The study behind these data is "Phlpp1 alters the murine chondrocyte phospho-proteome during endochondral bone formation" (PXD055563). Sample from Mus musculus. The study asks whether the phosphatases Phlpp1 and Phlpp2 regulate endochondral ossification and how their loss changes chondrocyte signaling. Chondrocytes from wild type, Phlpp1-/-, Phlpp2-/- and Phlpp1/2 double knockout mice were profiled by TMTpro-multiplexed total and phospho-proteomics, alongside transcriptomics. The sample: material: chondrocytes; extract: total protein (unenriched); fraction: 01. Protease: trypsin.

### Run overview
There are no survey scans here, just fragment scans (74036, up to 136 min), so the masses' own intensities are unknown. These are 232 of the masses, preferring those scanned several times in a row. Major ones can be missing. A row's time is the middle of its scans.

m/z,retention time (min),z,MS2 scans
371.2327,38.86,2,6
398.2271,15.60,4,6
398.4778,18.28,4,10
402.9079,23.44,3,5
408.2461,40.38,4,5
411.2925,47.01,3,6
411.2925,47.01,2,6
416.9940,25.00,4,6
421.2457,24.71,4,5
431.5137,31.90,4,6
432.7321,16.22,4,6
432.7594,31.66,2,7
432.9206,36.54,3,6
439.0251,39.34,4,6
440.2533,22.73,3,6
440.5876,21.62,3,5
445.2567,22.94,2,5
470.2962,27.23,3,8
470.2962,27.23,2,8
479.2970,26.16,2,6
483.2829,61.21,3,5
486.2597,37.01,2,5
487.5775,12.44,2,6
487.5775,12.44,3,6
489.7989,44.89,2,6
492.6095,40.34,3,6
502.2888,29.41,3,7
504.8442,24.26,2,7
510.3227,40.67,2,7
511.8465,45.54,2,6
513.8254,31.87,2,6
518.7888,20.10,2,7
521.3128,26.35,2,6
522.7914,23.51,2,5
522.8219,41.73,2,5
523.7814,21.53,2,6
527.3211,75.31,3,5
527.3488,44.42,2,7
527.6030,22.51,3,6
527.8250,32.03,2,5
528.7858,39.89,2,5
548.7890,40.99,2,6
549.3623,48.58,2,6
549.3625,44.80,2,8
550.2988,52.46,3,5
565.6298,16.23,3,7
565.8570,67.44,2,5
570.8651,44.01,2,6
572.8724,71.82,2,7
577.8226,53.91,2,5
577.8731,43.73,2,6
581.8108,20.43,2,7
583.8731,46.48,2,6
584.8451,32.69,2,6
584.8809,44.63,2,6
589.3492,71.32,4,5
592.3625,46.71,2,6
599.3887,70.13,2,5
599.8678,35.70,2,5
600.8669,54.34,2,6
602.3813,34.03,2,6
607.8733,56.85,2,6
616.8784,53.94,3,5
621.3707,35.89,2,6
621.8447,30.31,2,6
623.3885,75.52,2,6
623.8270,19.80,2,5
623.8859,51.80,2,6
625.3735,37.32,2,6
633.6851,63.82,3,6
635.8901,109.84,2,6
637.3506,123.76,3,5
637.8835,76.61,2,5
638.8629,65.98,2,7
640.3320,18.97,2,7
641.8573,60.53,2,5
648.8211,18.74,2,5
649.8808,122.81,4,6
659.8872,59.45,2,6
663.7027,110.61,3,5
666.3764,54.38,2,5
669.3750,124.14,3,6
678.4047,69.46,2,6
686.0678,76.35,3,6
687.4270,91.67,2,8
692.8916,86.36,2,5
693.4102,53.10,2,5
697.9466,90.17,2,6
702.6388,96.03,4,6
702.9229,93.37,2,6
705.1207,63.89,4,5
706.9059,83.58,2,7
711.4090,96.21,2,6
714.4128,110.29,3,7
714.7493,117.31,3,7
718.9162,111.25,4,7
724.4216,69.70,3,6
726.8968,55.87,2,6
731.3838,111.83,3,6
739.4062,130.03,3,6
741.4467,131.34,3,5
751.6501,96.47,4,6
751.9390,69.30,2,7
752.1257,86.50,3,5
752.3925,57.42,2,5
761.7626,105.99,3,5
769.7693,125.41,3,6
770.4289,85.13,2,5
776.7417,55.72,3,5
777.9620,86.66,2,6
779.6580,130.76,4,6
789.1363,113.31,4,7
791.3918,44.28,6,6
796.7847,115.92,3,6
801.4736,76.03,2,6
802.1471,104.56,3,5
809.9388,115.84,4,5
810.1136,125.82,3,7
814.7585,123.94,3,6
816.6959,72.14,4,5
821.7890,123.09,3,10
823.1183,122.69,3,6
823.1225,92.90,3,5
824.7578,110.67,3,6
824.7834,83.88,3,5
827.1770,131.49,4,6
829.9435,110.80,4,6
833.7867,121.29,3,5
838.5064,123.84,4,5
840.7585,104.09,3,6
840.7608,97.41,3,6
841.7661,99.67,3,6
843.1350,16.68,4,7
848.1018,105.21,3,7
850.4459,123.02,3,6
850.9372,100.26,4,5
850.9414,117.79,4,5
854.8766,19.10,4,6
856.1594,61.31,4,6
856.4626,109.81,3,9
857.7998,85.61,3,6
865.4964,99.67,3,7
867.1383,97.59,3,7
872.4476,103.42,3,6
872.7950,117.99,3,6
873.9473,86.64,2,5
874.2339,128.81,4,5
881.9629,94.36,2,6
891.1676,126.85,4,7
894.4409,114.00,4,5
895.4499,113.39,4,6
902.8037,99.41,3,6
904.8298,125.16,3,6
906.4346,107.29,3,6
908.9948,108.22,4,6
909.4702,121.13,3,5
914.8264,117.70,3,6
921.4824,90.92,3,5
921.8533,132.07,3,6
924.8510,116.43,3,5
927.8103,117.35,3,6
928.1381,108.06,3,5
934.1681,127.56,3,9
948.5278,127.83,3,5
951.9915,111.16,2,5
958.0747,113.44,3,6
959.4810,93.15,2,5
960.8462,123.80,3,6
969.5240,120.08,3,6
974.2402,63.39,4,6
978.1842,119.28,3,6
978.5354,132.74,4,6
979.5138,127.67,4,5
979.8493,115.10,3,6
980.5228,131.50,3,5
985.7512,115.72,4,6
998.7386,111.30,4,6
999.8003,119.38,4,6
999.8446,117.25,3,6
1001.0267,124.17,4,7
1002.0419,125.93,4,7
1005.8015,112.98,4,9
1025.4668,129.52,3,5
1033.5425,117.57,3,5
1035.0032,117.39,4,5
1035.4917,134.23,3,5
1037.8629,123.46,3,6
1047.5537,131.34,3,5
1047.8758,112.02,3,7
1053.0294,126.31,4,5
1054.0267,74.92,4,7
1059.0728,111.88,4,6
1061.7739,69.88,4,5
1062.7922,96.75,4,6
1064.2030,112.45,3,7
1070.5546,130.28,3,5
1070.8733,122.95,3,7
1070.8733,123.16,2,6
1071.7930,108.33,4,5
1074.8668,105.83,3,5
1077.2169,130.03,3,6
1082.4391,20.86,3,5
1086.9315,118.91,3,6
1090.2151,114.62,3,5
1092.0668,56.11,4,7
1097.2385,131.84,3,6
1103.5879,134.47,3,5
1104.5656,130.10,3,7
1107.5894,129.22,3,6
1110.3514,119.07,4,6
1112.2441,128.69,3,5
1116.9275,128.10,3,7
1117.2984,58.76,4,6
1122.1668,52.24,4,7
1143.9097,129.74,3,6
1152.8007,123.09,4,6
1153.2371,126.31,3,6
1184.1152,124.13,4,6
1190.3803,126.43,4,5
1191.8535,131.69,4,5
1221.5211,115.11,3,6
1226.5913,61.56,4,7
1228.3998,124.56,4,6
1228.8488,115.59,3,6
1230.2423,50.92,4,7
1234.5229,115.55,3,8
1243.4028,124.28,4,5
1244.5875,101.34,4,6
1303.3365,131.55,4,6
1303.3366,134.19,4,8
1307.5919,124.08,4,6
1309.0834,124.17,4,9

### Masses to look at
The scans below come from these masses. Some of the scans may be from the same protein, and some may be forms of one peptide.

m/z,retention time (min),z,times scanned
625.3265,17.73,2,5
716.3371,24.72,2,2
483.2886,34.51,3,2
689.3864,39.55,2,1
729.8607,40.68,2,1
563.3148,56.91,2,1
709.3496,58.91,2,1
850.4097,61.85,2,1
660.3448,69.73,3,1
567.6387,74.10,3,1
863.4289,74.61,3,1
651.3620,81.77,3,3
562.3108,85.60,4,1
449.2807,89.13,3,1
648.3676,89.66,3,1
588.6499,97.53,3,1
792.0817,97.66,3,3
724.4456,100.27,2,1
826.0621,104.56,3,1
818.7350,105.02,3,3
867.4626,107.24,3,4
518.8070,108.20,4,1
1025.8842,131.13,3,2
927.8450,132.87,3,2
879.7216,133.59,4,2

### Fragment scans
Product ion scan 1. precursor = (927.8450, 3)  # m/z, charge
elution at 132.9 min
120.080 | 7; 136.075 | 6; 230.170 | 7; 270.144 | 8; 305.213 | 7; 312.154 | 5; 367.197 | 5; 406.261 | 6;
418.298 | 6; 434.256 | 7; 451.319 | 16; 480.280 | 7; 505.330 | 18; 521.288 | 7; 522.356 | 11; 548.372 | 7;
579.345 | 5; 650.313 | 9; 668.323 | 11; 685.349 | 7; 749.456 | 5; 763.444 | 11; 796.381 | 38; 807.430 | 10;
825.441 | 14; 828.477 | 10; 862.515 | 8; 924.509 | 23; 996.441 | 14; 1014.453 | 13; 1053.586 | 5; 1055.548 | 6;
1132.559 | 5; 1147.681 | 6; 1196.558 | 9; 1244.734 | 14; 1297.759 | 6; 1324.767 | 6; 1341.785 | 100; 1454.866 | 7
Labelled peaks:
763.44: y7
862.52: y8 +V
1147.68: y11 +TAL
1244.73: y12 +P
1341.79: y13 +P
1454.87: y14 +L
434.26: b1 +[+304.2071]-E
521.29: b2 +S
668.32: b3 +M[+15.9949]
796.38: b4 +Q
1014.45: b6 +MS
1324.77: y13-NH3
650.31: b3-H2O
996.44: b6-H2O
1196.56: b8-H2O
406.26: a1
270.14: int. PTA
367.20: int. PPTA
480.28: int. PPTAL
579.35: int. PPTALV
120.08: Imm-F
305.21: tag ion
Assignment: [+304.2071]-ESM[+15.9949]QMSLSLLPPTALVGLITFGR 99%
From: Protein transport protein Sec23A (Sec23a, Q01405)

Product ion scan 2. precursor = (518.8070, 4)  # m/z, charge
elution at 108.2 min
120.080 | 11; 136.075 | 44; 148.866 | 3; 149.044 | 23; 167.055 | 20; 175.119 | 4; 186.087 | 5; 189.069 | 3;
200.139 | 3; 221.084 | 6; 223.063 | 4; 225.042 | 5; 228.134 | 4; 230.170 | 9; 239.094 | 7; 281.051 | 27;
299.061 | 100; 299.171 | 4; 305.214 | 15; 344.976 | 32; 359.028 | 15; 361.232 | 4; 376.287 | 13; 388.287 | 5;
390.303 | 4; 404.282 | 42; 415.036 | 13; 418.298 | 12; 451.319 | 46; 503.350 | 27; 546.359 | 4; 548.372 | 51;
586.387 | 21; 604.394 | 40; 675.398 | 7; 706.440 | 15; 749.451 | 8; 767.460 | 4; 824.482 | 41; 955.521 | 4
Labelled peaks:
451.32: y1 +K[+304.2071]
548.37: y2 +P
706.44: y4 +TG
404.28: b1 +[+304.2071]-V
503.35: b2 +V
604.39: b3 +T
767.46: b4 +Y
824.48: b5 +G
955.52: b6 +M
586.39: b3-H2O
749.45: b4-H2O
376.29: a1
186.09: int. AN
189.07: int. GM
200.14: int. NL-CO
228.13: int. NL
299.17: int. ANL
136.08: Imm-Y
305.21: tag ion
Assignment: [+304.2071]-VVTYGMANLLTGPK[+304.2071] 99%
From: Synaptic vesicle membrane protein VAT-1 homolog (Vat1, Q62465)

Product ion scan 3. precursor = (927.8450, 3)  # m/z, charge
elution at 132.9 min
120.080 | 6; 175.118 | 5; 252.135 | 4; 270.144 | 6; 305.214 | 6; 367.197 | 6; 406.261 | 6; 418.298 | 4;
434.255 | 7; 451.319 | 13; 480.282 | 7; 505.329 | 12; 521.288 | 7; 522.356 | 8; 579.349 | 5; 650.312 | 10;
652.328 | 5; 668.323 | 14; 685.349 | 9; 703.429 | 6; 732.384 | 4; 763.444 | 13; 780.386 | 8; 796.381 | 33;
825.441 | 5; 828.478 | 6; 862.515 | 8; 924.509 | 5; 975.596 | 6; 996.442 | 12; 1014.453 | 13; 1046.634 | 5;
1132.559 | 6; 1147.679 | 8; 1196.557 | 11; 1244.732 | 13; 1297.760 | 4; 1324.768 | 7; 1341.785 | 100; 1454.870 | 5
The same precursor as scan 1 and at about the same time. The peaks in common include that scan's b4, b6, y7, y8, y11, y12, y13 and y14.
Labelled peaks:
175.12: y1 +R
763.44: y7
862.52: y8 +V
975.60: y9 +L
1046.63: y10 +A
1147.68: y11 +T
1244.73: y12 +P
1341.79: y13 +P
1454.87: y14 +L
434.26: b1 +[+304.2071]-E
521.29: b2 +S
668.32: b3 +M[+15.9949]
796.38: b4 +Q
1014.45: b6 +MS
1324.77: y13-NH3
650.31: b3-H2O
732.38: b4-CH4SO
996.44: b6-H2O
1196.56: b8-H2O
406.26: a1
252.14: int. PTA-H2O
270.14: int. PTA
367.20: int. PPTA
480.28: int. PPTAL
579.35: int. PPTALV
120.08: Imm-F
305.21: tag ion
Assignment: [+304.2071]-ESM[+15.9949]QMSLSLLPPTALVGLITFGR 98%
From: Protein transport protein Sec23A (Sec23a, Q01405)

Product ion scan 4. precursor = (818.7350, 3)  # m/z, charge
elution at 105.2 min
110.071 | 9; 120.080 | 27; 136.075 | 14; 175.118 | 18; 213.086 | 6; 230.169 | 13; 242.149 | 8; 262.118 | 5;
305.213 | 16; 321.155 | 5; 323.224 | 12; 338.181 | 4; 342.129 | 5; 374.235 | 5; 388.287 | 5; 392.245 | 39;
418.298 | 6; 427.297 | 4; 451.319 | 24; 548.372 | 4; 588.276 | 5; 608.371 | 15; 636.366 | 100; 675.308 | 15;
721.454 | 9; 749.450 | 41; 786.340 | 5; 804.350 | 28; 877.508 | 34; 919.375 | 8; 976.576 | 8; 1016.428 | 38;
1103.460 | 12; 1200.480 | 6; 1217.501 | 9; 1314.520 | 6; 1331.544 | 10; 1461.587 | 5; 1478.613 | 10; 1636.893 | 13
Labelled peaks:
175.12: y1 +R
338.18: y2 +Y
588.28: y4 +SY
675.31: y5 +S
804.35: y6 +E
919.38: y7 +D
1016.43: y8 +P
1103.46: y9 +S
1217.50: y10 +N
1331.54: y11 +N
1478.61: y12 +F
392.25: b1 +[+304.2071]-S
636.37: b3 +PF
749.45: b4 +L
877.51: b5 +Q
976.58: b6 +V
321.16: y2-NH3
786.34: y6-H2O
1200.48: y10-NH3
1314.52: y11-NH3
1461.59: y12-NH3
608.37: a3
721.45: a4
213.09: int. PD
242.15: int. LQ
262.12: int. FN
342.13: int. PDE
120.08: Imm-F
136.08: Imm-Y
305.21: tag ion
Assignment: [+304.2071]-SPFLQVFNNSPDESSYYR 99%
From: Protein transport protein Sec23A (Sec23a, Q01405) (or a close relative)

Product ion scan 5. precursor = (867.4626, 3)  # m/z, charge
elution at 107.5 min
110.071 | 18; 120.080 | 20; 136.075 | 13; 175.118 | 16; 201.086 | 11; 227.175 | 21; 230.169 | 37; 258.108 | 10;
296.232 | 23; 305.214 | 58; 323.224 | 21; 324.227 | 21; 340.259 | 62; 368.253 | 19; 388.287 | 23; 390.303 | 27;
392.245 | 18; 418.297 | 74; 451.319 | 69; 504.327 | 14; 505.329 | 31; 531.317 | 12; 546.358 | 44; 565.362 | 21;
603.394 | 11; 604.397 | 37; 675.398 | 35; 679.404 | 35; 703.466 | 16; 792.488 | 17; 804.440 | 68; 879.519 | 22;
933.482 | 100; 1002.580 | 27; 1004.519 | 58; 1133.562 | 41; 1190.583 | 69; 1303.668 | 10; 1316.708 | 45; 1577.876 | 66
Labelled peaks:
451.32: y1 +K[+304.2071]
565.36: y2 +N
679.40: y3 +N
792.49: y4 +L
879.52: y5 +S
418.30: b1 +[+304.2071]-I
546.36: b2 +Q
675.40: b3 +E
804.44: b4 +E
933.48: b5 +E
1004.52: b6 +A
1133.56: b7 +E
1190.58: b8 +G
1303.67: b9 +I
390.30: a1
201.09: int. EA
258.11: int. QE
305.21: tag ion
Assignment: [+304.2071]-IQEEEAEGISSMLSLNNK[+304.2071] 99%
From: Inositol 1,4,5-trisphosphate-gated calcium channel ITPR3 (Itpr3, P70227)

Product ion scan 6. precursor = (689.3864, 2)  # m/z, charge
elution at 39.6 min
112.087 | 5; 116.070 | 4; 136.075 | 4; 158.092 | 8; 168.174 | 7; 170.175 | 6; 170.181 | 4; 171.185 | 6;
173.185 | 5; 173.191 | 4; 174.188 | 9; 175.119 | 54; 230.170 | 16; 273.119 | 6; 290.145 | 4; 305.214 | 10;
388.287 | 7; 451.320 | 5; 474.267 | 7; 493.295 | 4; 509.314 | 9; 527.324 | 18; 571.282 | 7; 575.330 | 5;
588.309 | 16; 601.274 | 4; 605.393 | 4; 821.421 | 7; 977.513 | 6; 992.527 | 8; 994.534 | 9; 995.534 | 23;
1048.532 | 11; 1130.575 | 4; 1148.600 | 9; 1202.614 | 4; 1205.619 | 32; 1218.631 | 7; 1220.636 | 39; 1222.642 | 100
Labelled peaks:
175.12: y1 +R
290.15: y2 +D
474.27: y4 +AL
588.31: y5 +N
575.33: y7++ +K[+304.2071]E
158.09: y1-NH3
273.12: y2-NH3
571.28: y5-NH3
112.09: Imm-R-NH3
305.21: tag ion
Assignment: LDK[+304.2071]ENALDR 70% / LDK[+304.2071]ENAIDR 30%
These differ only by I and L, which have the same mass.
From: Tropomyosin beta chain (Tpm2, P58774) (or a close relative)

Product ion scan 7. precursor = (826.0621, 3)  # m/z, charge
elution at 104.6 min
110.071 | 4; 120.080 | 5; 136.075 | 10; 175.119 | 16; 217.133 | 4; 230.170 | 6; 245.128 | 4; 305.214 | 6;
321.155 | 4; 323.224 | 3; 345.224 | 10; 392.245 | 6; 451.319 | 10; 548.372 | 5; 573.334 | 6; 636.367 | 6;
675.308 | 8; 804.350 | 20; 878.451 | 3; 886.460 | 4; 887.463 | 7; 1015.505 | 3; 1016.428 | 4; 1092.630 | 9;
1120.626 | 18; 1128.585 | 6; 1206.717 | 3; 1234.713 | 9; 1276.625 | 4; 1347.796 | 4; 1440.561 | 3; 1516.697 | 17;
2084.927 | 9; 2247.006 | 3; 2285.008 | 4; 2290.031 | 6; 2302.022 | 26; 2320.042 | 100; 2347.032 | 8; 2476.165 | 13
Labelled peaks:
175.12: y1 +R
675.31: y5
804.35: y6 +E
2084.93: y17
392.25: b1 +[+304.2071]-S
636.37: b3 +PF
321.16: y2-NH3
2476.17: prec
120.08: Imm-F
136.08: Imm-Y
305.21: tag ion
Assignment: [+304.2071]-SPFLQVFNNSPDESSYYR and a sodium ion in place of a proton (+21.982 Da), position not fixed by the fragments 40% / other 60%
From: Protein transport protein Sec23A (Sec23a, Q01405) (or a close relative), if the peptide is right

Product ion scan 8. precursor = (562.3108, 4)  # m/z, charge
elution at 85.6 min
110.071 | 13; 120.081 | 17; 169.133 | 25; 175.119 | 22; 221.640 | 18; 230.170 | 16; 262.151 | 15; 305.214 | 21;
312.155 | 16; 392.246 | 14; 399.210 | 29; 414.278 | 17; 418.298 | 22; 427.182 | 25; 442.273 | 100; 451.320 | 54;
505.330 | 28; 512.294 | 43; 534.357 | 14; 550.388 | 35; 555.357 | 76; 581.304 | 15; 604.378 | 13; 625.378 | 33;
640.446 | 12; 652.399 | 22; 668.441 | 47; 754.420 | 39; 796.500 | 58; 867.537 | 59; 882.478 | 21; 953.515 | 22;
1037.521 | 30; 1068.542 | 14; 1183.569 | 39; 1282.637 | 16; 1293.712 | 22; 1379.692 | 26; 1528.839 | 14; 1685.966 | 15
Labelled peaks:
175.12: y1 +R
262.15: y2 +S
399.21: y3 +H
512.29: y4 +L
625.38: y5 +I
754.42: y6 +E
882.48: y7 +Q
953.52: y8 +A
1068.54: y9 +D
1183.57: y10 +D
1282.64: y11 +V
1379.69: y12 +P
442.27: b1 +[+304.2071]-H
221.64: b1++
555.36: b2 +L
668.44: b3 +L
796.50: b4 +Q
867.54: b5 +A
1293.71: b9
414.28: a1
640.45: a3
312.16: int. PVD
427.18: int. PVDD
110.07: Imm-H
305.21: tag ion
Assignment: [+304.2071]-HLLQAPVDDAQEILHSR 99%
From: Protein transport protein Sec23A (Sec23a, Q01405)

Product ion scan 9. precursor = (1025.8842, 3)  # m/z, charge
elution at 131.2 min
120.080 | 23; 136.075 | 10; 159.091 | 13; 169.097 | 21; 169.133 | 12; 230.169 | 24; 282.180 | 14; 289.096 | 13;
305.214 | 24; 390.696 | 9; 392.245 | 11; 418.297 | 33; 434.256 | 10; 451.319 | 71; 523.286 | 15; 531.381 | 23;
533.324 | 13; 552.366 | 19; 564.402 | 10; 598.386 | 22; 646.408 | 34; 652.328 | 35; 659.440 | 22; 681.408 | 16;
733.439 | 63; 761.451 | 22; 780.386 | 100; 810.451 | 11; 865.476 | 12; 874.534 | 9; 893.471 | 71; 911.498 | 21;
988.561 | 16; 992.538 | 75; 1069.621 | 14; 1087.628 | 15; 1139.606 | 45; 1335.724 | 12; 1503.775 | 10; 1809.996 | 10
Labelled peaks:
451.32: y1 +K[+304.2071]
552.37: y2 +T
681.41: y3 +E
810.45: y4 +E
911.50: y5 +T
392.25: b1 +[+304.2071]-S
523.29: b2 +M
652.33: b3 +E
780.39: b4 +Q
893.47: b5 +I
992.54: b6 +V
1139.61: b7 +F
1335.72: b9 +PV
865.48: a5
169.10: int. PA
282.18: int. PAI
289.10: int. C[+57.0215]Q
120.08: Imm-F
305.21: tag ion
Assignment: [+304.2071]-SMEQIVFPVPAIC[+57.0215]QFLTEETK[+304.2071] 99%
From: Inositol 1,4,5-trisphosphate-gated calcium channel ITPR3 (Itpr3, P70227)

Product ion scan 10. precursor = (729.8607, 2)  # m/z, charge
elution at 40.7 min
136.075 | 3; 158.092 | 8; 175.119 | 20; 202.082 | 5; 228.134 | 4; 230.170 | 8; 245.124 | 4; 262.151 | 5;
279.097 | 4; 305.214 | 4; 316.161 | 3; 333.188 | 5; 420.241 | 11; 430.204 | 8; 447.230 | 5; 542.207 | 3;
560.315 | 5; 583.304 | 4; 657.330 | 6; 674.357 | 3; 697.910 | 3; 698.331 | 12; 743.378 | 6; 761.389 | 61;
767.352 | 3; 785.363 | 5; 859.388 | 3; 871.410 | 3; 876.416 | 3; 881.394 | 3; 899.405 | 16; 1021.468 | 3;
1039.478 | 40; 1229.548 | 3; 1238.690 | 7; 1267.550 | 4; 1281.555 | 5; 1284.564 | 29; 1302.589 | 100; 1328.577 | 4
Labelled peaks:
175.12: y1 +R
262.15: y2 +S
333.19: y3 +A
447.23: y4 +N
560.32: y5 +L
674.36: y6 +N
761.39: y7 +S
876.42: y8 +D
1039.48: y9 +Y
420.24: b1 +[+304.2071]-D
583.30: b2 +Y
698.33: b3 +D
785.36: b4 +S
899.41: b5 +N
158.09: y1-NH3
245.12: y2-NH3
316.16: y3-NH3
430.20: y4-NH3
657.33: y6-NH3
743.38: y7-H2O
859.39: y8-NH3
1021.47: y9-H2O
767.35: b4-H2O
881.39: b5-H2O
871.41: a5
202.08: int. SN
228.13: int. NL
279.10: int. YD
136.08: Imm-Y
305.21: tag ion
Assignment: [+304.2071]-DYDSNLNASR 99%
From: Inositol 1,4,5-trisphosphate-gated calcium channel ITPR3 (Itpr3, P70227)

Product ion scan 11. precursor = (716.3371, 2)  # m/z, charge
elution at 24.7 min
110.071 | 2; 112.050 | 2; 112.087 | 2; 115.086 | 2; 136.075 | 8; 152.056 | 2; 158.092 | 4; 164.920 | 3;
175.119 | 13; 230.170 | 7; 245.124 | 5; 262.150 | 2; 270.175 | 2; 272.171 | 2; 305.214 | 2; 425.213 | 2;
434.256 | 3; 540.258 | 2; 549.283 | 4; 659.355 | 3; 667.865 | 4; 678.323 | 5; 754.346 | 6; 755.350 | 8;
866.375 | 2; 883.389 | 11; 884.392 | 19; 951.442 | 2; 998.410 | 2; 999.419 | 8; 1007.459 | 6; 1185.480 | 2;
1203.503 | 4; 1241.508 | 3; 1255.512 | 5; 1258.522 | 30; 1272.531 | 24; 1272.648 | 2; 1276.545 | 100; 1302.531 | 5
Labelled peaks:
175.12: y1 +R
262.15: y2 +S
425.21: y3 +Y
754.35: y7
883.39: y8 +E
998.41: y9 +D
434.26: b1 +[+304.2071]-E
549.28: b2 +D
678.32: b3 +E
1007.46: b7
158.09: y1-NH3
245.12: y2-NH3
112.09: Imm-R-NH3
136.08: Imm-Y
305.21: tag ion
Assignment: [+304.2071]-EDESQGGYSR 99%
From: DnaJ homolog subfamily C member 17 (Dnajc17, Q91WT4)

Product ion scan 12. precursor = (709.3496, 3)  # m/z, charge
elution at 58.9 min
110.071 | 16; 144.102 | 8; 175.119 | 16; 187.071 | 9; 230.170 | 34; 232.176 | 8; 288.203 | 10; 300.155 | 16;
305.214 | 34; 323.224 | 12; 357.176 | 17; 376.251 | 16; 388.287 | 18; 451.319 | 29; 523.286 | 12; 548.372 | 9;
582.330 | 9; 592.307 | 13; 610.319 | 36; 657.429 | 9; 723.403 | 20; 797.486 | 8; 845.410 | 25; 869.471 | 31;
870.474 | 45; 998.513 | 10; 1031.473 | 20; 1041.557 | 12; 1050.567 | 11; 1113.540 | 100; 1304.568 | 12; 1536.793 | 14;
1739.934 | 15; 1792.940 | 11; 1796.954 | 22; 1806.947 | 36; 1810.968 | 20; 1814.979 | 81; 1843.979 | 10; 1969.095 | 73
Labelled peaks:
175.12: y1 +R
288.20: y2 +I
845.41: y7
1031.47: y9 +GE
1304.57: y12 +SGE
376.25: b1 +[+304.2071]-A
523.29: b2 +M[+15.9949]
610.32: b3 +S
723.40: b4 +L
592.31: b3-H2O
357.18: int. NEI
305.21: tag ion
Assignment: [+304.2071]-AM[+15.9949]SLVSGEGEGEQNEIR 99%
From: Inositol 1,4,5-trisphosphate-gated calcium channel ITPR3 (Itpr3, P70227)

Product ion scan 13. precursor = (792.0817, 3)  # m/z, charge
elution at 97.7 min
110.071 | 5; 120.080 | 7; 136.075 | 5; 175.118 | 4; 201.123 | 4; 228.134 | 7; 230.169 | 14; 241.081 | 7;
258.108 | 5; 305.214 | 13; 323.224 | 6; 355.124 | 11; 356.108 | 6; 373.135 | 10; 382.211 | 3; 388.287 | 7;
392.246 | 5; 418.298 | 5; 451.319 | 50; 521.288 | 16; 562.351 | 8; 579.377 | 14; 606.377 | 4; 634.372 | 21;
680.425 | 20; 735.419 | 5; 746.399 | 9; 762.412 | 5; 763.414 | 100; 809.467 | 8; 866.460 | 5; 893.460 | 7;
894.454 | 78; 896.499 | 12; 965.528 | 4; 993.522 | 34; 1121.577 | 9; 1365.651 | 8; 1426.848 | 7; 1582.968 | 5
Labelled peaks:
451.32: y1 +K[+304.2071]
579.38: y2 +Q
680.43: y3 +T
809.47: y4 +E
896.50: y5 +S
392.25: b1 +[+304.2071]-S
521.29: b2 +E
634.37: b3 +L
763.41: b4 +E
894.45: b5 +M
993.52: b6 +V
1121.58: b7 +Q
1365.65: b9 +ED
562.35: y2-NH3
606.38: a3
735.42: a4
866.46: a5
965.53: a6
201.12: int. LS
228.13: int. VQ
258.11: int. QE
355.12: int. QED-H2O
373.14: int. QED
305.21: tag ion
Assignment: [+304.2071]-SELEMVQEDLSETQK[+304.2071] 99%
From: Golgin subfamily A member 3 (Golga3, P55937)

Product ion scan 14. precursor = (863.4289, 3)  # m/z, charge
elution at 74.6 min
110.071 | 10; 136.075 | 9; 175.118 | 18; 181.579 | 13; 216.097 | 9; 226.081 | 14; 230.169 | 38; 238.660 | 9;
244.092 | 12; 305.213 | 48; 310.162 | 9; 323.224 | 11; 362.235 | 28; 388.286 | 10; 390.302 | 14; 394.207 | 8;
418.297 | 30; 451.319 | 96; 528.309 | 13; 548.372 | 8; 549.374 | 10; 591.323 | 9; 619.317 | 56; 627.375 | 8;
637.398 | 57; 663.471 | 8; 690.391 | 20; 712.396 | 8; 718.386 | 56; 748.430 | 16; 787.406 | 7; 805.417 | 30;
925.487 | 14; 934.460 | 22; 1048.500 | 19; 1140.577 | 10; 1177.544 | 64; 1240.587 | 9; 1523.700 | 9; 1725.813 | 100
Labelled peaks:
451.32: y1 +K[+304.2071]
637.40: y2 +W
925.49: y4 +C[+57.0215]Q
1140.58: y7 +GGT
362.24: b1 +[+304.2071]-G
619.32: b3 +PC[+57.0215]
718.39: b4 +V
805.42: b5 +S
934.46: b6 +E
1048.50: b7 +N
1177.54: b8 +E
748.43: y3-NH3
787.41: b5-H2O
591.32: a3
690.39: a4
216.10: int. GTG
226.08: int. EN-H2O
244.09: int. EN
305.21: tag ion
Assignment: [+304.2071]-GPC[+57.0215]VSENEIGTGGTC[+57.0215]QWK[+304.2071] 99%
From: Protein transport protein Sec23A (Sec23a, Q01405)

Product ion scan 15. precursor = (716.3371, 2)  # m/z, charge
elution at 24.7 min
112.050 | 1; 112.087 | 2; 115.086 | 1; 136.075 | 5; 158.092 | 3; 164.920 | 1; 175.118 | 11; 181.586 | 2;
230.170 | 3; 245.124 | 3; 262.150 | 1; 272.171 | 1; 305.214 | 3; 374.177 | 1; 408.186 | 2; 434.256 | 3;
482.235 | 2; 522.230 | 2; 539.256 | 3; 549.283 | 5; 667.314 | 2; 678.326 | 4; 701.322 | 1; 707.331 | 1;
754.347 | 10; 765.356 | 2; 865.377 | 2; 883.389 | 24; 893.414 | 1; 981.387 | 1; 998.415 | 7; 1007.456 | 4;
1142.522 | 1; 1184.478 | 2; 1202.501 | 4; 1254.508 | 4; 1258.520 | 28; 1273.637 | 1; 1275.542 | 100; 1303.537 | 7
The same precursor as scan 11 and at about the same time. Recurring here: scan 11's b2, b3, b7, y1, y2, y7, y8 and y9.
Labelled peaks:
175.12: y1 +R
262.15: y2 +S
482.24: y4 +GY
539.26: y5 +G
667.31: y6 +Q
754.35: y7 +S
883.39: y8 +E
998.42: y9 +D
434.26: b1 +[+304.2071]-E
549.28: b2 +D
678.33: b3 +E
765.36: b4 +S
893.41: b5 +Q
1007.46: b7 +GG
158.09: y1-NH3
245.12: y2-NH3
408.19: y3-NH3
522.23: y5-NH3
865.38: y8-H2O
981.39: y9-NH3
707.33: prec-H2O++
112.09: Imm-R-NH3
136.08: Imm-Y
305.21: tag ion
Assignment: [+304.2071]-EDESQGGYSR 99%
From: DnaJ homolog subfamily C member 17 (Dnajc17, Q91WT4)

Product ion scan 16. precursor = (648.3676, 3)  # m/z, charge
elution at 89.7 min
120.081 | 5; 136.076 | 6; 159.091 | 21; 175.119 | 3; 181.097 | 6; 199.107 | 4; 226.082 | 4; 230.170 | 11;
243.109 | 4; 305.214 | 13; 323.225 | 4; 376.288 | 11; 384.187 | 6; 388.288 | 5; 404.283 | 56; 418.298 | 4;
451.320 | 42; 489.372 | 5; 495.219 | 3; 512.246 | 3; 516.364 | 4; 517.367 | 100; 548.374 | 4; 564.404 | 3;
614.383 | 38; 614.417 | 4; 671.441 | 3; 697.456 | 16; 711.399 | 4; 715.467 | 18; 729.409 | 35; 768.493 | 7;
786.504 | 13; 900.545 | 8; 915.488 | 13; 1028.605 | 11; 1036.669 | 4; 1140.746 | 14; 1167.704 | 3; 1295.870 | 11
Labelled peaks:
451.32: y1 +K[+304.2071]
614.38: y2 +Y
729.41: y3 +D
915.49: y4 +W
404.28: b1 +[+304.2071]-V
517.37: b2 +I
614.42: b3 +P
715.47: b4 +T
786.50: b5 +A
900.55: b6 +N
1028.61: b7 +Q
711.40: y3-H2O
697.46: b4-H2O
768.49: b5-H2O
376.29: a1
489.37: a2
181.10: int. PT-H2O
199.11: int. PT
243.11: int. NQ
384.19: int. PTAN
512.25: int. PTANQ
136.08: Imm-Y
159.09: Imm-W
305.21: tag ion
Assignment: [+304.2071]-VIPTANQWDYK[+304.2071] 99%
From: Inositol 1,4,5-trisphosphate-gated calcium channel ITPR3 (Itpr3, P70227)

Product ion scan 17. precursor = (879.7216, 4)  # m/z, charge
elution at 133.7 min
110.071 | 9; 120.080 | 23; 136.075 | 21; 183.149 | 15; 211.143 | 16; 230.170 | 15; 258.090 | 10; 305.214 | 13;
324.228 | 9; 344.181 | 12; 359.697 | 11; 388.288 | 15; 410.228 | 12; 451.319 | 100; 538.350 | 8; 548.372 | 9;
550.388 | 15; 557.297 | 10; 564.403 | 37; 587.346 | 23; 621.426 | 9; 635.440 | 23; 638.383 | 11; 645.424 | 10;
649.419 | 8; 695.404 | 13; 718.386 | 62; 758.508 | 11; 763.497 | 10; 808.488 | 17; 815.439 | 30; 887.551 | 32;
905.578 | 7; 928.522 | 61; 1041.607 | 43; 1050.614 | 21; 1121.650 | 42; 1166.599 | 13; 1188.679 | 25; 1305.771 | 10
Labelled peaks:
451.32: y1 +K[+304.2071]
564.40: y2 +L
635.44: y3 +A
763.50: y4 +Q
587.35: b3 +[+304.2071]-GPQ
718.39: b4 +M
815.44: b5 +P
928.52: b6 +L
1041.61: b7 +I
1188.68: b8 +F
183.15: int. PL-CO
211.14: int. PL
324.23: int. PLI
120.08: Imm-F
136.08: Imm-Y
305.21: tag ion
Assignment: [+304.2071]-GPQMPLIFLYVVDTC[+57.0215]IEDEDLQALK[+304.2071] 90%
From: Protein transport protein Sec23A (Sec23a, Q01405)

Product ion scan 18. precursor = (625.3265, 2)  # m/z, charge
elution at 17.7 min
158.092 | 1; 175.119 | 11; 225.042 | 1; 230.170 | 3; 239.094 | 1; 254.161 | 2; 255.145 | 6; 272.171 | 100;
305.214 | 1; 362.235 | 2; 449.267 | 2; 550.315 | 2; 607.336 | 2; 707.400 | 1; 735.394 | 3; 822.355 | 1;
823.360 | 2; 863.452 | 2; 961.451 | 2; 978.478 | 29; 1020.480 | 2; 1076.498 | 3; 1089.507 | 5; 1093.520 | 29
Labelled peaks:
175.12: y1 +R
272.17: y2 +P
362.24: b1 +[+304.2071]-G
449.27: b2 +S
550.32: b3 +T
607.34: b4 +G
735.39: b5 +Q
863.45: b6 +Q
978.48: b7 +D
158.09: y1-NH3
254.16: y2-H2O
255.15: y2-NH3
961.45: b7-NH3
707.40: a5
305.21: tag ion
Assignment: [+304.2071]-GSTGQQDPR 99%
From: E3 ubiquitin-protein ligase RNF185 (Rnf185, Q91YT2)

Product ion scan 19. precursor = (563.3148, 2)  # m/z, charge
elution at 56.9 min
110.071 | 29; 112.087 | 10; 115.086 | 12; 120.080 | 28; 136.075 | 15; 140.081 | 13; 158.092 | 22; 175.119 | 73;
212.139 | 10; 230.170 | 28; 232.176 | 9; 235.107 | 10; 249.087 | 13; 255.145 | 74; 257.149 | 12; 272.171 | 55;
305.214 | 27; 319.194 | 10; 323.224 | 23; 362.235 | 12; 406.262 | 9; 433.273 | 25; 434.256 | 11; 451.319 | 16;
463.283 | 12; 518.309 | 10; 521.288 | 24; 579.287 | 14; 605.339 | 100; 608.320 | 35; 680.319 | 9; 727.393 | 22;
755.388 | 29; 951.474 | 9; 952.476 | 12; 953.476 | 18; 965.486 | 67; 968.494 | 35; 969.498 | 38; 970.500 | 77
Labelled peaks:
175.12: y1 +R
272.17: y2 +P
518.31: y4 +FV
605.34: y5 +S
406.26: b1 +[+304.2071]-T
521.29: b2 +D
608.32: b3 +S
755.39: b4 +F
158.09: y1-NH3
255.15: y2-NH3
727.39: a4
235.11: int. SF
112.09: Imm-R-NH3
120.08: Imm-F
305.21: tag ion
Assignment: [+304.2071]-TDSFVPR 99%
From: Inositol 1,4,5-trisphosphate-gated calcium channel ITPR3 (Itpr3, P70227)

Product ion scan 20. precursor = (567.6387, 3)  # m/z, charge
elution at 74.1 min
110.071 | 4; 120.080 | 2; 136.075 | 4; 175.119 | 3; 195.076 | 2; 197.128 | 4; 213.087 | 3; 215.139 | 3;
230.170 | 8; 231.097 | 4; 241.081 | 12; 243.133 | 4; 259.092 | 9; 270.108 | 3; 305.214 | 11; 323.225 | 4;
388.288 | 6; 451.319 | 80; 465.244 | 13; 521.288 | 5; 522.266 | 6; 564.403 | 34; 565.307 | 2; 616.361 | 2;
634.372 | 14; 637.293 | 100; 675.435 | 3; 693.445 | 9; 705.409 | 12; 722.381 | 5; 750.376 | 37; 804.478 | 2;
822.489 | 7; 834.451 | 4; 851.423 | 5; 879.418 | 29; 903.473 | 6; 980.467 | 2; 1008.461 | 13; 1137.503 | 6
Labelled peaks:
451.32: y1 +K[+304.2071]
564.40: y2 +L
693.45: y3 +E
822.49: y4 +E
465.24: b1 +[+304.2071]-C[+57.0215]
522.27: b2 +G
637.29: b3 +D
750.38: b4 +L
879.42: b5 +E
1008.46: b6 +E
1137.50: b7 +E
675.44: y3-H2O
804.48: y4-H2O
722.38: a4
851.42: a5
980.47: a6
215.14: int. LE-CO
231.10: int. EE-CO
241.08: int. EE-H2O
243.13: int. LE
259.09: int. EE
305.21: tag ion
Assignment: [+304.2071]-C[+57.0215]GDLEEELK[+304.2071] 99%
From: Tropomyosin beta chain (Tpm2, P58774) (or a close relative)

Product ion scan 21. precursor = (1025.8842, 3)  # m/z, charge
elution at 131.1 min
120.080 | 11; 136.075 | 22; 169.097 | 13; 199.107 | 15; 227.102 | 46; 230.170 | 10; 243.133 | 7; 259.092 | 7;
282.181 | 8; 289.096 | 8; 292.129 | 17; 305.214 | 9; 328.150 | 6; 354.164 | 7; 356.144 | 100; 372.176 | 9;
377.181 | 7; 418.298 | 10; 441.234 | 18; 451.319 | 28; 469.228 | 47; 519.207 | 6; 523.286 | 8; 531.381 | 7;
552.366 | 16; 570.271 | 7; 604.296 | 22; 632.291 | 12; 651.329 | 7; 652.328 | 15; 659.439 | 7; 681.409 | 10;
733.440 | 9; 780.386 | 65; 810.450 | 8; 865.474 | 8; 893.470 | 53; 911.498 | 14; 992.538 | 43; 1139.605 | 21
Same precursor as scan 9 and at about the same time. The peaks in common include scan 9's b5, b6, b7, y1, y2, y3, y4 and y5.
Labelled peaks:
451.32: y1 +K[+304.2071]
552.37: y2 +T
681.41: y3 +E
810.45: y4 +E
911.50: y5 +T
523.29: b2 +[+304.2071]-SM
652.33: b3 +E
780.39: b4 +Q
893.47: b5 +I
992.54: b6 +V
1139.61: b7 +F
865.47: a5
282.18: int. PAI
570.27: int. PAIC[+57.0215]Q
120.08: Imm-F
305.21: tag ion
Assignment: [+304.2071]-SMEQIVFPVPAIC[+57.0215]QFLTEETK[+304.2071] 99%
From: Inositol 1,4,5-trisphosphate-gated calcium channel ITPR3 (Itpr3, P70227)

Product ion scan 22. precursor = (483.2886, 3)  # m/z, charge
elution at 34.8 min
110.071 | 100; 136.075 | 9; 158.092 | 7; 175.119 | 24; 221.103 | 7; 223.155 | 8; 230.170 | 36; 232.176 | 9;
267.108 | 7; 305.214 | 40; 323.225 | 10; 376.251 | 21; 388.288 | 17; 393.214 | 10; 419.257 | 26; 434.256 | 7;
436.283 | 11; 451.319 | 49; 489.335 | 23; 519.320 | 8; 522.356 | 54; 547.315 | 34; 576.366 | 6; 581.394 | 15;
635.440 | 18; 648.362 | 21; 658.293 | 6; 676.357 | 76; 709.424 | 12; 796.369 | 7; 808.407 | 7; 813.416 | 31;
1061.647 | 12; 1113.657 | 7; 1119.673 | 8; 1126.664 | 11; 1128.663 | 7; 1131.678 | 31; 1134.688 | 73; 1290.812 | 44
Labelled peaks:
451.32: y1 +K[+304.2071]
522.36: y2 +A
635.44: y3 +I
419.26: b1 +[+304.2071]-N
547.32: b2 +Q
676.36: b3 +E
813.42: b4 +H
519.32: a2
648.36: a3
267.11: int. EH
110.07: Imm-H
305.21: tag ion
Assignment: [+304.2071]-NQEHIAK[+304.2071] 99%
From: Inositol 1,4,5-trisphosphate-gated calcium channel ITPR3 (Itpr3, P70227)

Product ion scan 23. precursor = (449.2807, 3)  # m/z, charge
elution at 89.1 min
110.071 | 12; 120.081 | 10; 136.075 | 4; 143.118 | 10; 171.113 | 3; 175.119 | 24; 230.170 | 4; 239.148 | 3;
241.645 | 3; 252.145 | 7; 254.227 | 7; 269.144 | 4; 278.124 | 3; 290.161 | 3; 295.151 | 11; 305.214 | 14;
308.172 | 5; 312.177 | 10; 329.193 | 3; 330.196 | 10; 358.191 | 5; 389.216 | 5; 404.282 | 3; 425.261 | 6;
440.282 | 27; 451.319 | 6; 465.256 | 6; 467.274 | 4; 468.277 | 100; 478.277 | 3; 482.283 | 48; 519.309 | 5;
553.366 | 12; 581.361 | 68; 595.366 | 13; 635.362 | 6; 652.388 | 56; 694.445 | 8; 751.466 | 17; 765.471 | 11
Labelled peaks:
175.12: y1 +R
312.18: y2 +H
425.26: y3 +L
482.28: y4 +G
241.65: y4++
595.37: y5 +L
652.39: y6 +G
765.47: y7 +L
468.28: b1 +[+304.2071]-Y
581.36: b2 +L
694.45: b3 +L
751.47: b4 +G
295.15: y2-NH3
465.26: y4-NH3
635.36: y6-NH3
440.28: a1
553.37: a2
143.12: int. LG-CO
171.11: int. LG
308.17: int. GLH
110.07: Imm-H
136.08: Imm-Y
305.21: tag ion
Assignment: [+304.2071]-YLLGLGLHR 99%
From: Inositol 1,4,5-trisphosphate-gated calcium channel ITPR3 (Itpr3, P70227)

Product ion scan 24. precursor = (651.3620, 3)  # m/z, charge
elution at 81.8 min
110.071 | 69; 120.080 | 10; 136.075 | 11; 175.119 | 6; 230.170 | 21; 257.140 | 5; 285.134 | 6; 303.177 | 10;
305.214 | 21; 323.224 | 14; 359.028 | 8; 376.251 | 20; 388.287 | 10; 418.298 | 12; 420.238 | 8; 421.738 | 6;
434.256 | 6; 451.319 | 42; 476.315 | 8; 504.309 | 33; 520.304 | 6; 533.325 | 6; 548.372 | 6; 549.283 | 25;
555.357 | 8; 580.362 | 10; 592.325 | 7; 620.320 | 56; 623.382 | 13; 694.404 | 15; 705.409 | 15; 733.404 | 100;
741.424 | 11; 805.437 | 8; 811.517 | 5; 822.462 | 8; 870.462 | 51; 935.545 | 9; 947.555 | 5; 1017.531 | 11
Labelled peaks:
451.32: y1 +K[+304.2071]
580.36: y2 +E
694.40: y3 +N
822.46: y4 +Q
935.55: y5 +L
434.26: b1 +[+304.2071]-E
549.28: b2 +D
620.32: b3 +A
733.40: b4 +I
870.46: b5 +H
1017.53: b6 +F
805.44: y4-NH3
592.33: a3
705.41: a4
257.14: int. HF-CO
285.13: int. HF
110.07: Imm-H
120.08: Imm-F
305.21: tag ion
Assignment: [+304.2071]-EDAIHFLQNEK[+304.2071] 99%
From: Golgin subfamily A member 3 (Golga3, P55937)

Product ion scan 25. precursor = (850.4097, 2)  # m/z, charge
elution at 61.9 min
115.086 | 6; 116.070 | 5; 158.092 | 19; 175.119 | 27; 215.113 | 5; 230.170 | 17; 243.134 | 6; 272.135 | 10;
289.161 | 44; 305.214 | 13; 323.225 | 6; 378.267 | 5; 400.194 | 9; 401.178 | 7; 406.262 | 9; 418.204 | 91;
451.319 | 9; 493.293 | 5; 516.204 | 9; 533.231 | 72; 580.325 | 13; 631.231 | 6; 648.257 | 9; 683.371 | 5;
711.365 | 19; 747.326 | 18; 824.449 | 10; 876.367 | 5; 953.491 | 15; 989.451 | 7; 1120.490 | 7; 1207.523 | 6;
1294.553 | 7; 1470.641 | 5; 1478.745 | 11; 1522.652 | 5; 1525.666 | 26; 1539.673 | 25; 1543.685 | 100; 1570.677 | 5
Labelled peaks:
175.12: y1 +R
289.16: y3 +GG
418.20: y4 +E
533.23: y5 +D
648.26: y6 +D
747.33: y7 +V
876.37: y8 +E
989.45: y9 +L
1120.49: y10 +M
1207.52: y11 +S
1294.55: y12 +S
406.26: b1 +[+304.2071]-T
493.29: b2 +S
580.33: b3 +S
711.37: b4 +M
824.45: b5 +L
953.49: b6 +E
158.09: y1-NH3
215.11: y2-NH3
272.14: y3-NH3
400.19: y4-H2O
401.18: y4-NH3
516.20: y5-NH3
631.23: y6-NH3
378.27: a1
683.37: a4
243.13: int. LE
305.21: tag ion
Assignment: [+304.2071]-TSSMLEVDDEGGR 99%
From: Inositol 1,4,5-trisphosphate-gated calcium channel ITPR3 (Itpr3, P70227)

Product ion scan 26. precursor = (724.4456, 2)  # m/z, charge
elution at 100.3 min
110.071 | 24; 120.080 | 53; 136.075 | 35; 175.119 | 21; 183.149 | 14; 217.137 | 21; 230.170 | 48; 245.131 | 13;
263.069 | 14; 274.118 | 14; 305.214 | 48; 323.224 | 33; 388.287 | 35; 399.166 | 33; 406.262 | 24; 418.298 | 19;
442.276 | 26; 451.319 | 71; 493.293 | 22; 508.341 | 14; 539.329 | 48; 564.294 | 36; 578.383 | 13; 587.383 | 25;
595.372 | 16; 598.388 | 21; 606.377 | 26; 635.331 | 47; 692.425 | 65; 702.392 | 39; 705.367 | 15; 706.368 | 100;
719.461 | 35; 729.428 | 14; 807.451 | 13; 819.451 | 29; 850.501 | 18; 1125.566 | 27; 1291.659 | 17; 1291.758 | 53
Labelled peaks:
451.32: y1 +K[+304.2071]
598.39: y2 +F
729.43: y3 +M
406.26: b1 +[+304.2071]-T
493.29: b2 +S
606.38: b3 +I
719.46: b4 +L
850.50: b5 +M
578.38: a3
120.08: Imm-F
305.21: tag ion
Assignment: [+304.2071]-TSILMFK[+304.2071] 99%
From: Serine/threonine-protein kinase RIO1 (Riok1, Q922Q2)

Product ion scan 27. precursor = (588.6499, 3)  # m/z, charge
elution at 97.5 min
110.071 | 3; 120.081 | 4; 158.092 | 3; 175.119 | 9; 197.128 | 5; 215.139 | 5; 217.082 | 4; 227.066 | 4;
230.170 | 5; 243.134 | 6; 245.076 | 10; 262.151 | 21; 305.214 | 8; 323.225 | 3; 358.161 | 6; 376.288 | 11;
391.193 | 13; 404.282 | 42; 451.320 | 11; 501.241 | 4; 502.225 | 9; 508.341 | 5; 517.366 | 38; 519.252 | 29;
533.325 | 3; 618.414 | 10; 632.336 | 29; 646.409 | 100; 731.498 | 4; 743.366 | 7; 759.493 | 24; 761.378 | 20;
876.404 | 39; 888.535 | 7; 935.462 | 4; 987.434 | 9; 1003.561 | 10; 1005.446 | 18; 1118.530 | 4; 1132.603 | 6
Labelled peaks:
175.12: y1 +R
262.15: y2 +S
391.19: y3 +E
519.25: y4 +Q
632.34: y5 +L
761.38: y6 +E
876.40: y7 +D
1005.45: y8 +E
1118.53: y9 +L
404.28: b1 +[+304.2071]-V
517.37: b2 +L
646.41: b3 +E
759.49: b4 +L
888.54: b5 +E
1003.56: b6 +D
1132.60: b7 +E
158.09: y1-NH3
501.24: y4-H2O
502.23: y4-NH3
743.37: y6-H2O
987.43: y8-H2O
376.29: a1
618.41: a3
731.50: a4
215.14: int. LE-CO
217.08: int. ES
227.07: int. ED-H2O
243.13: int. LE
245.08: int. ED
358.16: int. LED
305.21: tag ion
Assignment: [+304.2071]-VLELEDELQESR 99%
From: Golgin subfamily A member 3 (Golga3, P55937)

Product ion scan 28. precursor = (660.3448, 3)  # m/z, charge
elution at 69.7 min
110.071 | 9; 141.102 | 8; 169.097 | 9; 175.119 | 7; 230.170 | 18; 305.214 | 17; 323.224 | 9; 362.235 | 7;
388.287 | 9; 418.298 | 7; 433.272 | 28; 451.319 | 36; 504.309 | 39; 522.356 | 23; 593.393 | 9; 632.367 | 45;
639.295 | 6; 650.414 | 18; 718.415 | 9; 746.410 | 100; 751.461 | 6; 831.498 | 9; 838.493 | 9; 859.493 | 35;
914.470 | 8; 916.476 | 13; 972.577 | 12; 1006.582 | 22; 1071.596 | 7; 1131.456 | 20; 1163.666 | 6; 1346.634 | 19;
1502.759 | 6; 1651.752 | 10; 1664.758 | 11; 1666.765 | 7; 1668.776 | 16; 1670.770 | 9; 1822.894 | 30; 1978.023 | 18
Labelled peaks:
451.32: y1 +K[+304.2071]
1071.60: y6
1502.76: y11
362.24: b1 +[+304.2071]-G
305.21: tag ion
Assignment: [+304.2071]-GDTGSADIQDLEK[+304.2071] with a sodium ion in place of a proton (+21.982 Da); the site is not settled 40% / other 60%
From: Signal recognition particle receptor subunit beta (Srprb, P47758), if the peptide is right

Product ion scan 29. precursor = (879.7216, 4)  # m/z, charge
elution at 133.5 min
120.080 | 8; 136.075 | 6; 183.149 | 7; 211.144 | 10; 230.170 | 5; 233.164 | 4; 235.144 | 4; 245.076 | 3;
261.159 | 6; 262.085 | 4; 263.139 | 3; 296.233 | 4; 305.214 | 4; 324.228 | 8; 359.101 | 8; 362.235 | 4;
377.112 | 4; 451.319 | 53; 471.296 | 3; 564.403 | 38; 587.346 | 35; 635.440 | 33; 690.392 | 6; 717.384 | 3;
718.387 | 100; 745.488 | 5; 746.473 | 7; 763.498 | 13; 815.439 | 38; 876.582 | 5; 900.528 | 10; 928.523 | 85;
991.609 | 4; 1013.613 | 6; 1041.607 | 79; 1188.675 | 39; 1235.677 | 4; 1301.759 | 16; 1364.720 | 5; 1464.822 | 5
The same precursor as scan 17 and at about the same time. Recurring here: scan 17's b5, b6, b7, b8, y1, y2, y3 and y4.
Labelled peaks:
451.32: y1 +K[+304.2071]
564.40: y2 +L
635.44: y3 +A
763.50: y4 +Q
876.58: y5 +L
991.61: y6 +D
1235.68: y8 +DE
1364.72: y9 +E
362.24: b1 +[+304.2071]-G
587.35: b3 +PQ
718.39: b4 +M
815.44: b5 +P
928.52: b6 +L
1041.61: b7 +I
1188.68: b8 +F
1301.76: b9 +L
1464.82: b10 +Y
745.49: y4-H2O
746.47: y4-NH3
690.39: a4
900.53: a6
1013.61: a7
183.15: int. PL-CO
211.14: int. PL
233.16: int. IF-CO
235.14: int. YV-CO
245.08: int. ED
261.16: int. IF
262.09: int. TC[+57.0215]
263.14: int. YV
324.23: int. PLI
359.10: int. DTC[+57.0215]-H2O
377.11: int. DTC[+57.0215]
471.30: int. PLIF
120.08: Imm-F
136.08: Imm-Y
305.21: tag ion
Assignment: [+304.2071]-GPQMPLIFLYVVDTC[+57.0215]IEDEDLQALK[+304.2071] 99%
From: Protein transport protein Sec23A (Sec23a, Q01405)

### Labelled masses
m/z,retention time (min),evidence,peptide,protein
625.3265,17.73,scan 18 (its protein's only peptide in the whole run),[+304.2071]-GSTGQQDPR,Rnf185 (rests on one peptide)
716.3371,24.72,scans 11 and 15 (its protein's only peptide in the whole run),[+304.2071]-EDESQGGYSR,Dnajc17 (rests on one peptide)
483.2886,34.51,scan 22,[+304.2071]-NQEHIAK[+304.2071],Itpr3
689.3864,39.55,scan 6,LDK[+304.2071]ENALDR (I or L uncertain),Tpm2 (or a close relative)
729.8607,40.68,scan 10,[+304.2071]-DYDSNLNASR,Itpr3
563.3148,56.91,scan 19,[+304.2071]-TDSFVPR,Itpr3
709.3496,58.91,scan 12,[+304.2071]-AM[+15.9949]SLVSGEGEGEQNEIR,Itpr3
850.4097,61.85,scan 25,[+304.2071]-TSSMLEVDDEGGR,Itpr3
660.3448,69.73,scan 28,"[+304.2071]-GDTGSADIQDLEK[+304.2071] and a sodium ion in place of a proton (+21.982 Da), position not fixed by the fragments (only a guess)","Srprb, if the peptide is right"
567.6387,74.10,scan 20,[+304.2071]-C[+57.0215]GDLEEELK[+304.2071],Tpm2 (or a close relative)
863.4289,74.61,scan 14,[+304.2071]-GPC[+57.0215]VSENEIGTGGTC[+57.0215]QWK[+304.2071],Sec23a
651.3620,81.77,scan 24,[+304.2071]-EDAIHFLQNEK[+304.2071],Golga3
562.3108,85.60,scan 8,[+304.2071]-HLLQAPVDDAQEILHSR,Sec23a
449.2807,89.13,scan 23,[+304.2071]-YLLGLGLHR,Itpr3
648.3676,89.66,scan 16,[+304.2071]-VIPTANQWDYK[+304.2071],Itpr3
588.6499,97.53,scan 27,[+304.2071]-VLELEDELQESR,Golga3
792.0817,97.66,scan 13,[+304.2071]-SELEMVQEDLSETQK[+304.2071],Golga3
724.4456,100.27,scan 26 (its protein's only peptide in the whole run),[+304.2071]-TSILMFK[+304.2071],Riok1 (rests on one peptide)
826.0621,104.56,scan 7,[+304.2071]-SPFLQVFNNSPDESSYYR with a sodium ion in place of a proton (+21.982 Da) (unlocalised) (only a guess),"Sec23a (or a close relative), if the peptide is right"
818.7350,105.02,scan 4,[+304.2071]-SPFLQVFNNSPDESSYYR,Sec23a (or a close relative)
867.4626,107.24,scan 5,[+304.2071]-IQEEEAEGISSMLSLNNK[+304.2071],Itpr3
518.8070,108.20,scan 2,[+304.2071]-VVTYGMANLLTGPK[+304.2071],Vat1
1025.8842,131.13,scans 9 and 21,[+304.2071]-SMEQIVFPVPAIC[+57.0215]QFLTEETK[+304.2071],Itpr3
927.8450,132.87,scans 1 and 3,[+304.2071]-ESM[+15.9949]QMSLSLLPPTALVGLITFGR,Sec23a
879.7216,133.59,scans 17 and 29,[+304.2071]-GPQMPLIFLYVVDTC[+57.0215]IEDEDLQALK[+304.2071],Sec23a

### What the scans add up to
- Scans 1, 3, 4, 8, 14, 17 and 29: 5 peptides of Protein transport protein Sec23A (Sec23a, Q01405). These scans cover residues 124-171, 430-447, 587-604 and 683-699 of its 765 residues. 1 of the peptides could also come from a close relative. Scan 7 may belong here too.
- Scans 5, 9, 10, 12, 16, 19, 21, 22, 23 and 25: 9 peptides of Inositol 1,4,5-trisphosphate-gated calcium channel ITPR3 (Itpr3, P70227). These scans cover residues 377-383, 570-576, 814-823, 1041-1053, 1579-1589, 1841-1849, 2076-2093, 2131-2151 and 2606-2622 of its 2670 residues.
- Scans 6 and 20: 2 peptides of Tropomyosin beta chain (Tpm2, P58774). These scans cover residues 13-21 and 190-198 of its 284 residues. Each could also come from a close relative.
- Scans 13, 24 and 27: 3 peptides of Golgin subfamily A member 3 (Golga3, P55937). These scans cover residues 761-771, 1079-1090 and 1326-1340 of its 1487 residues.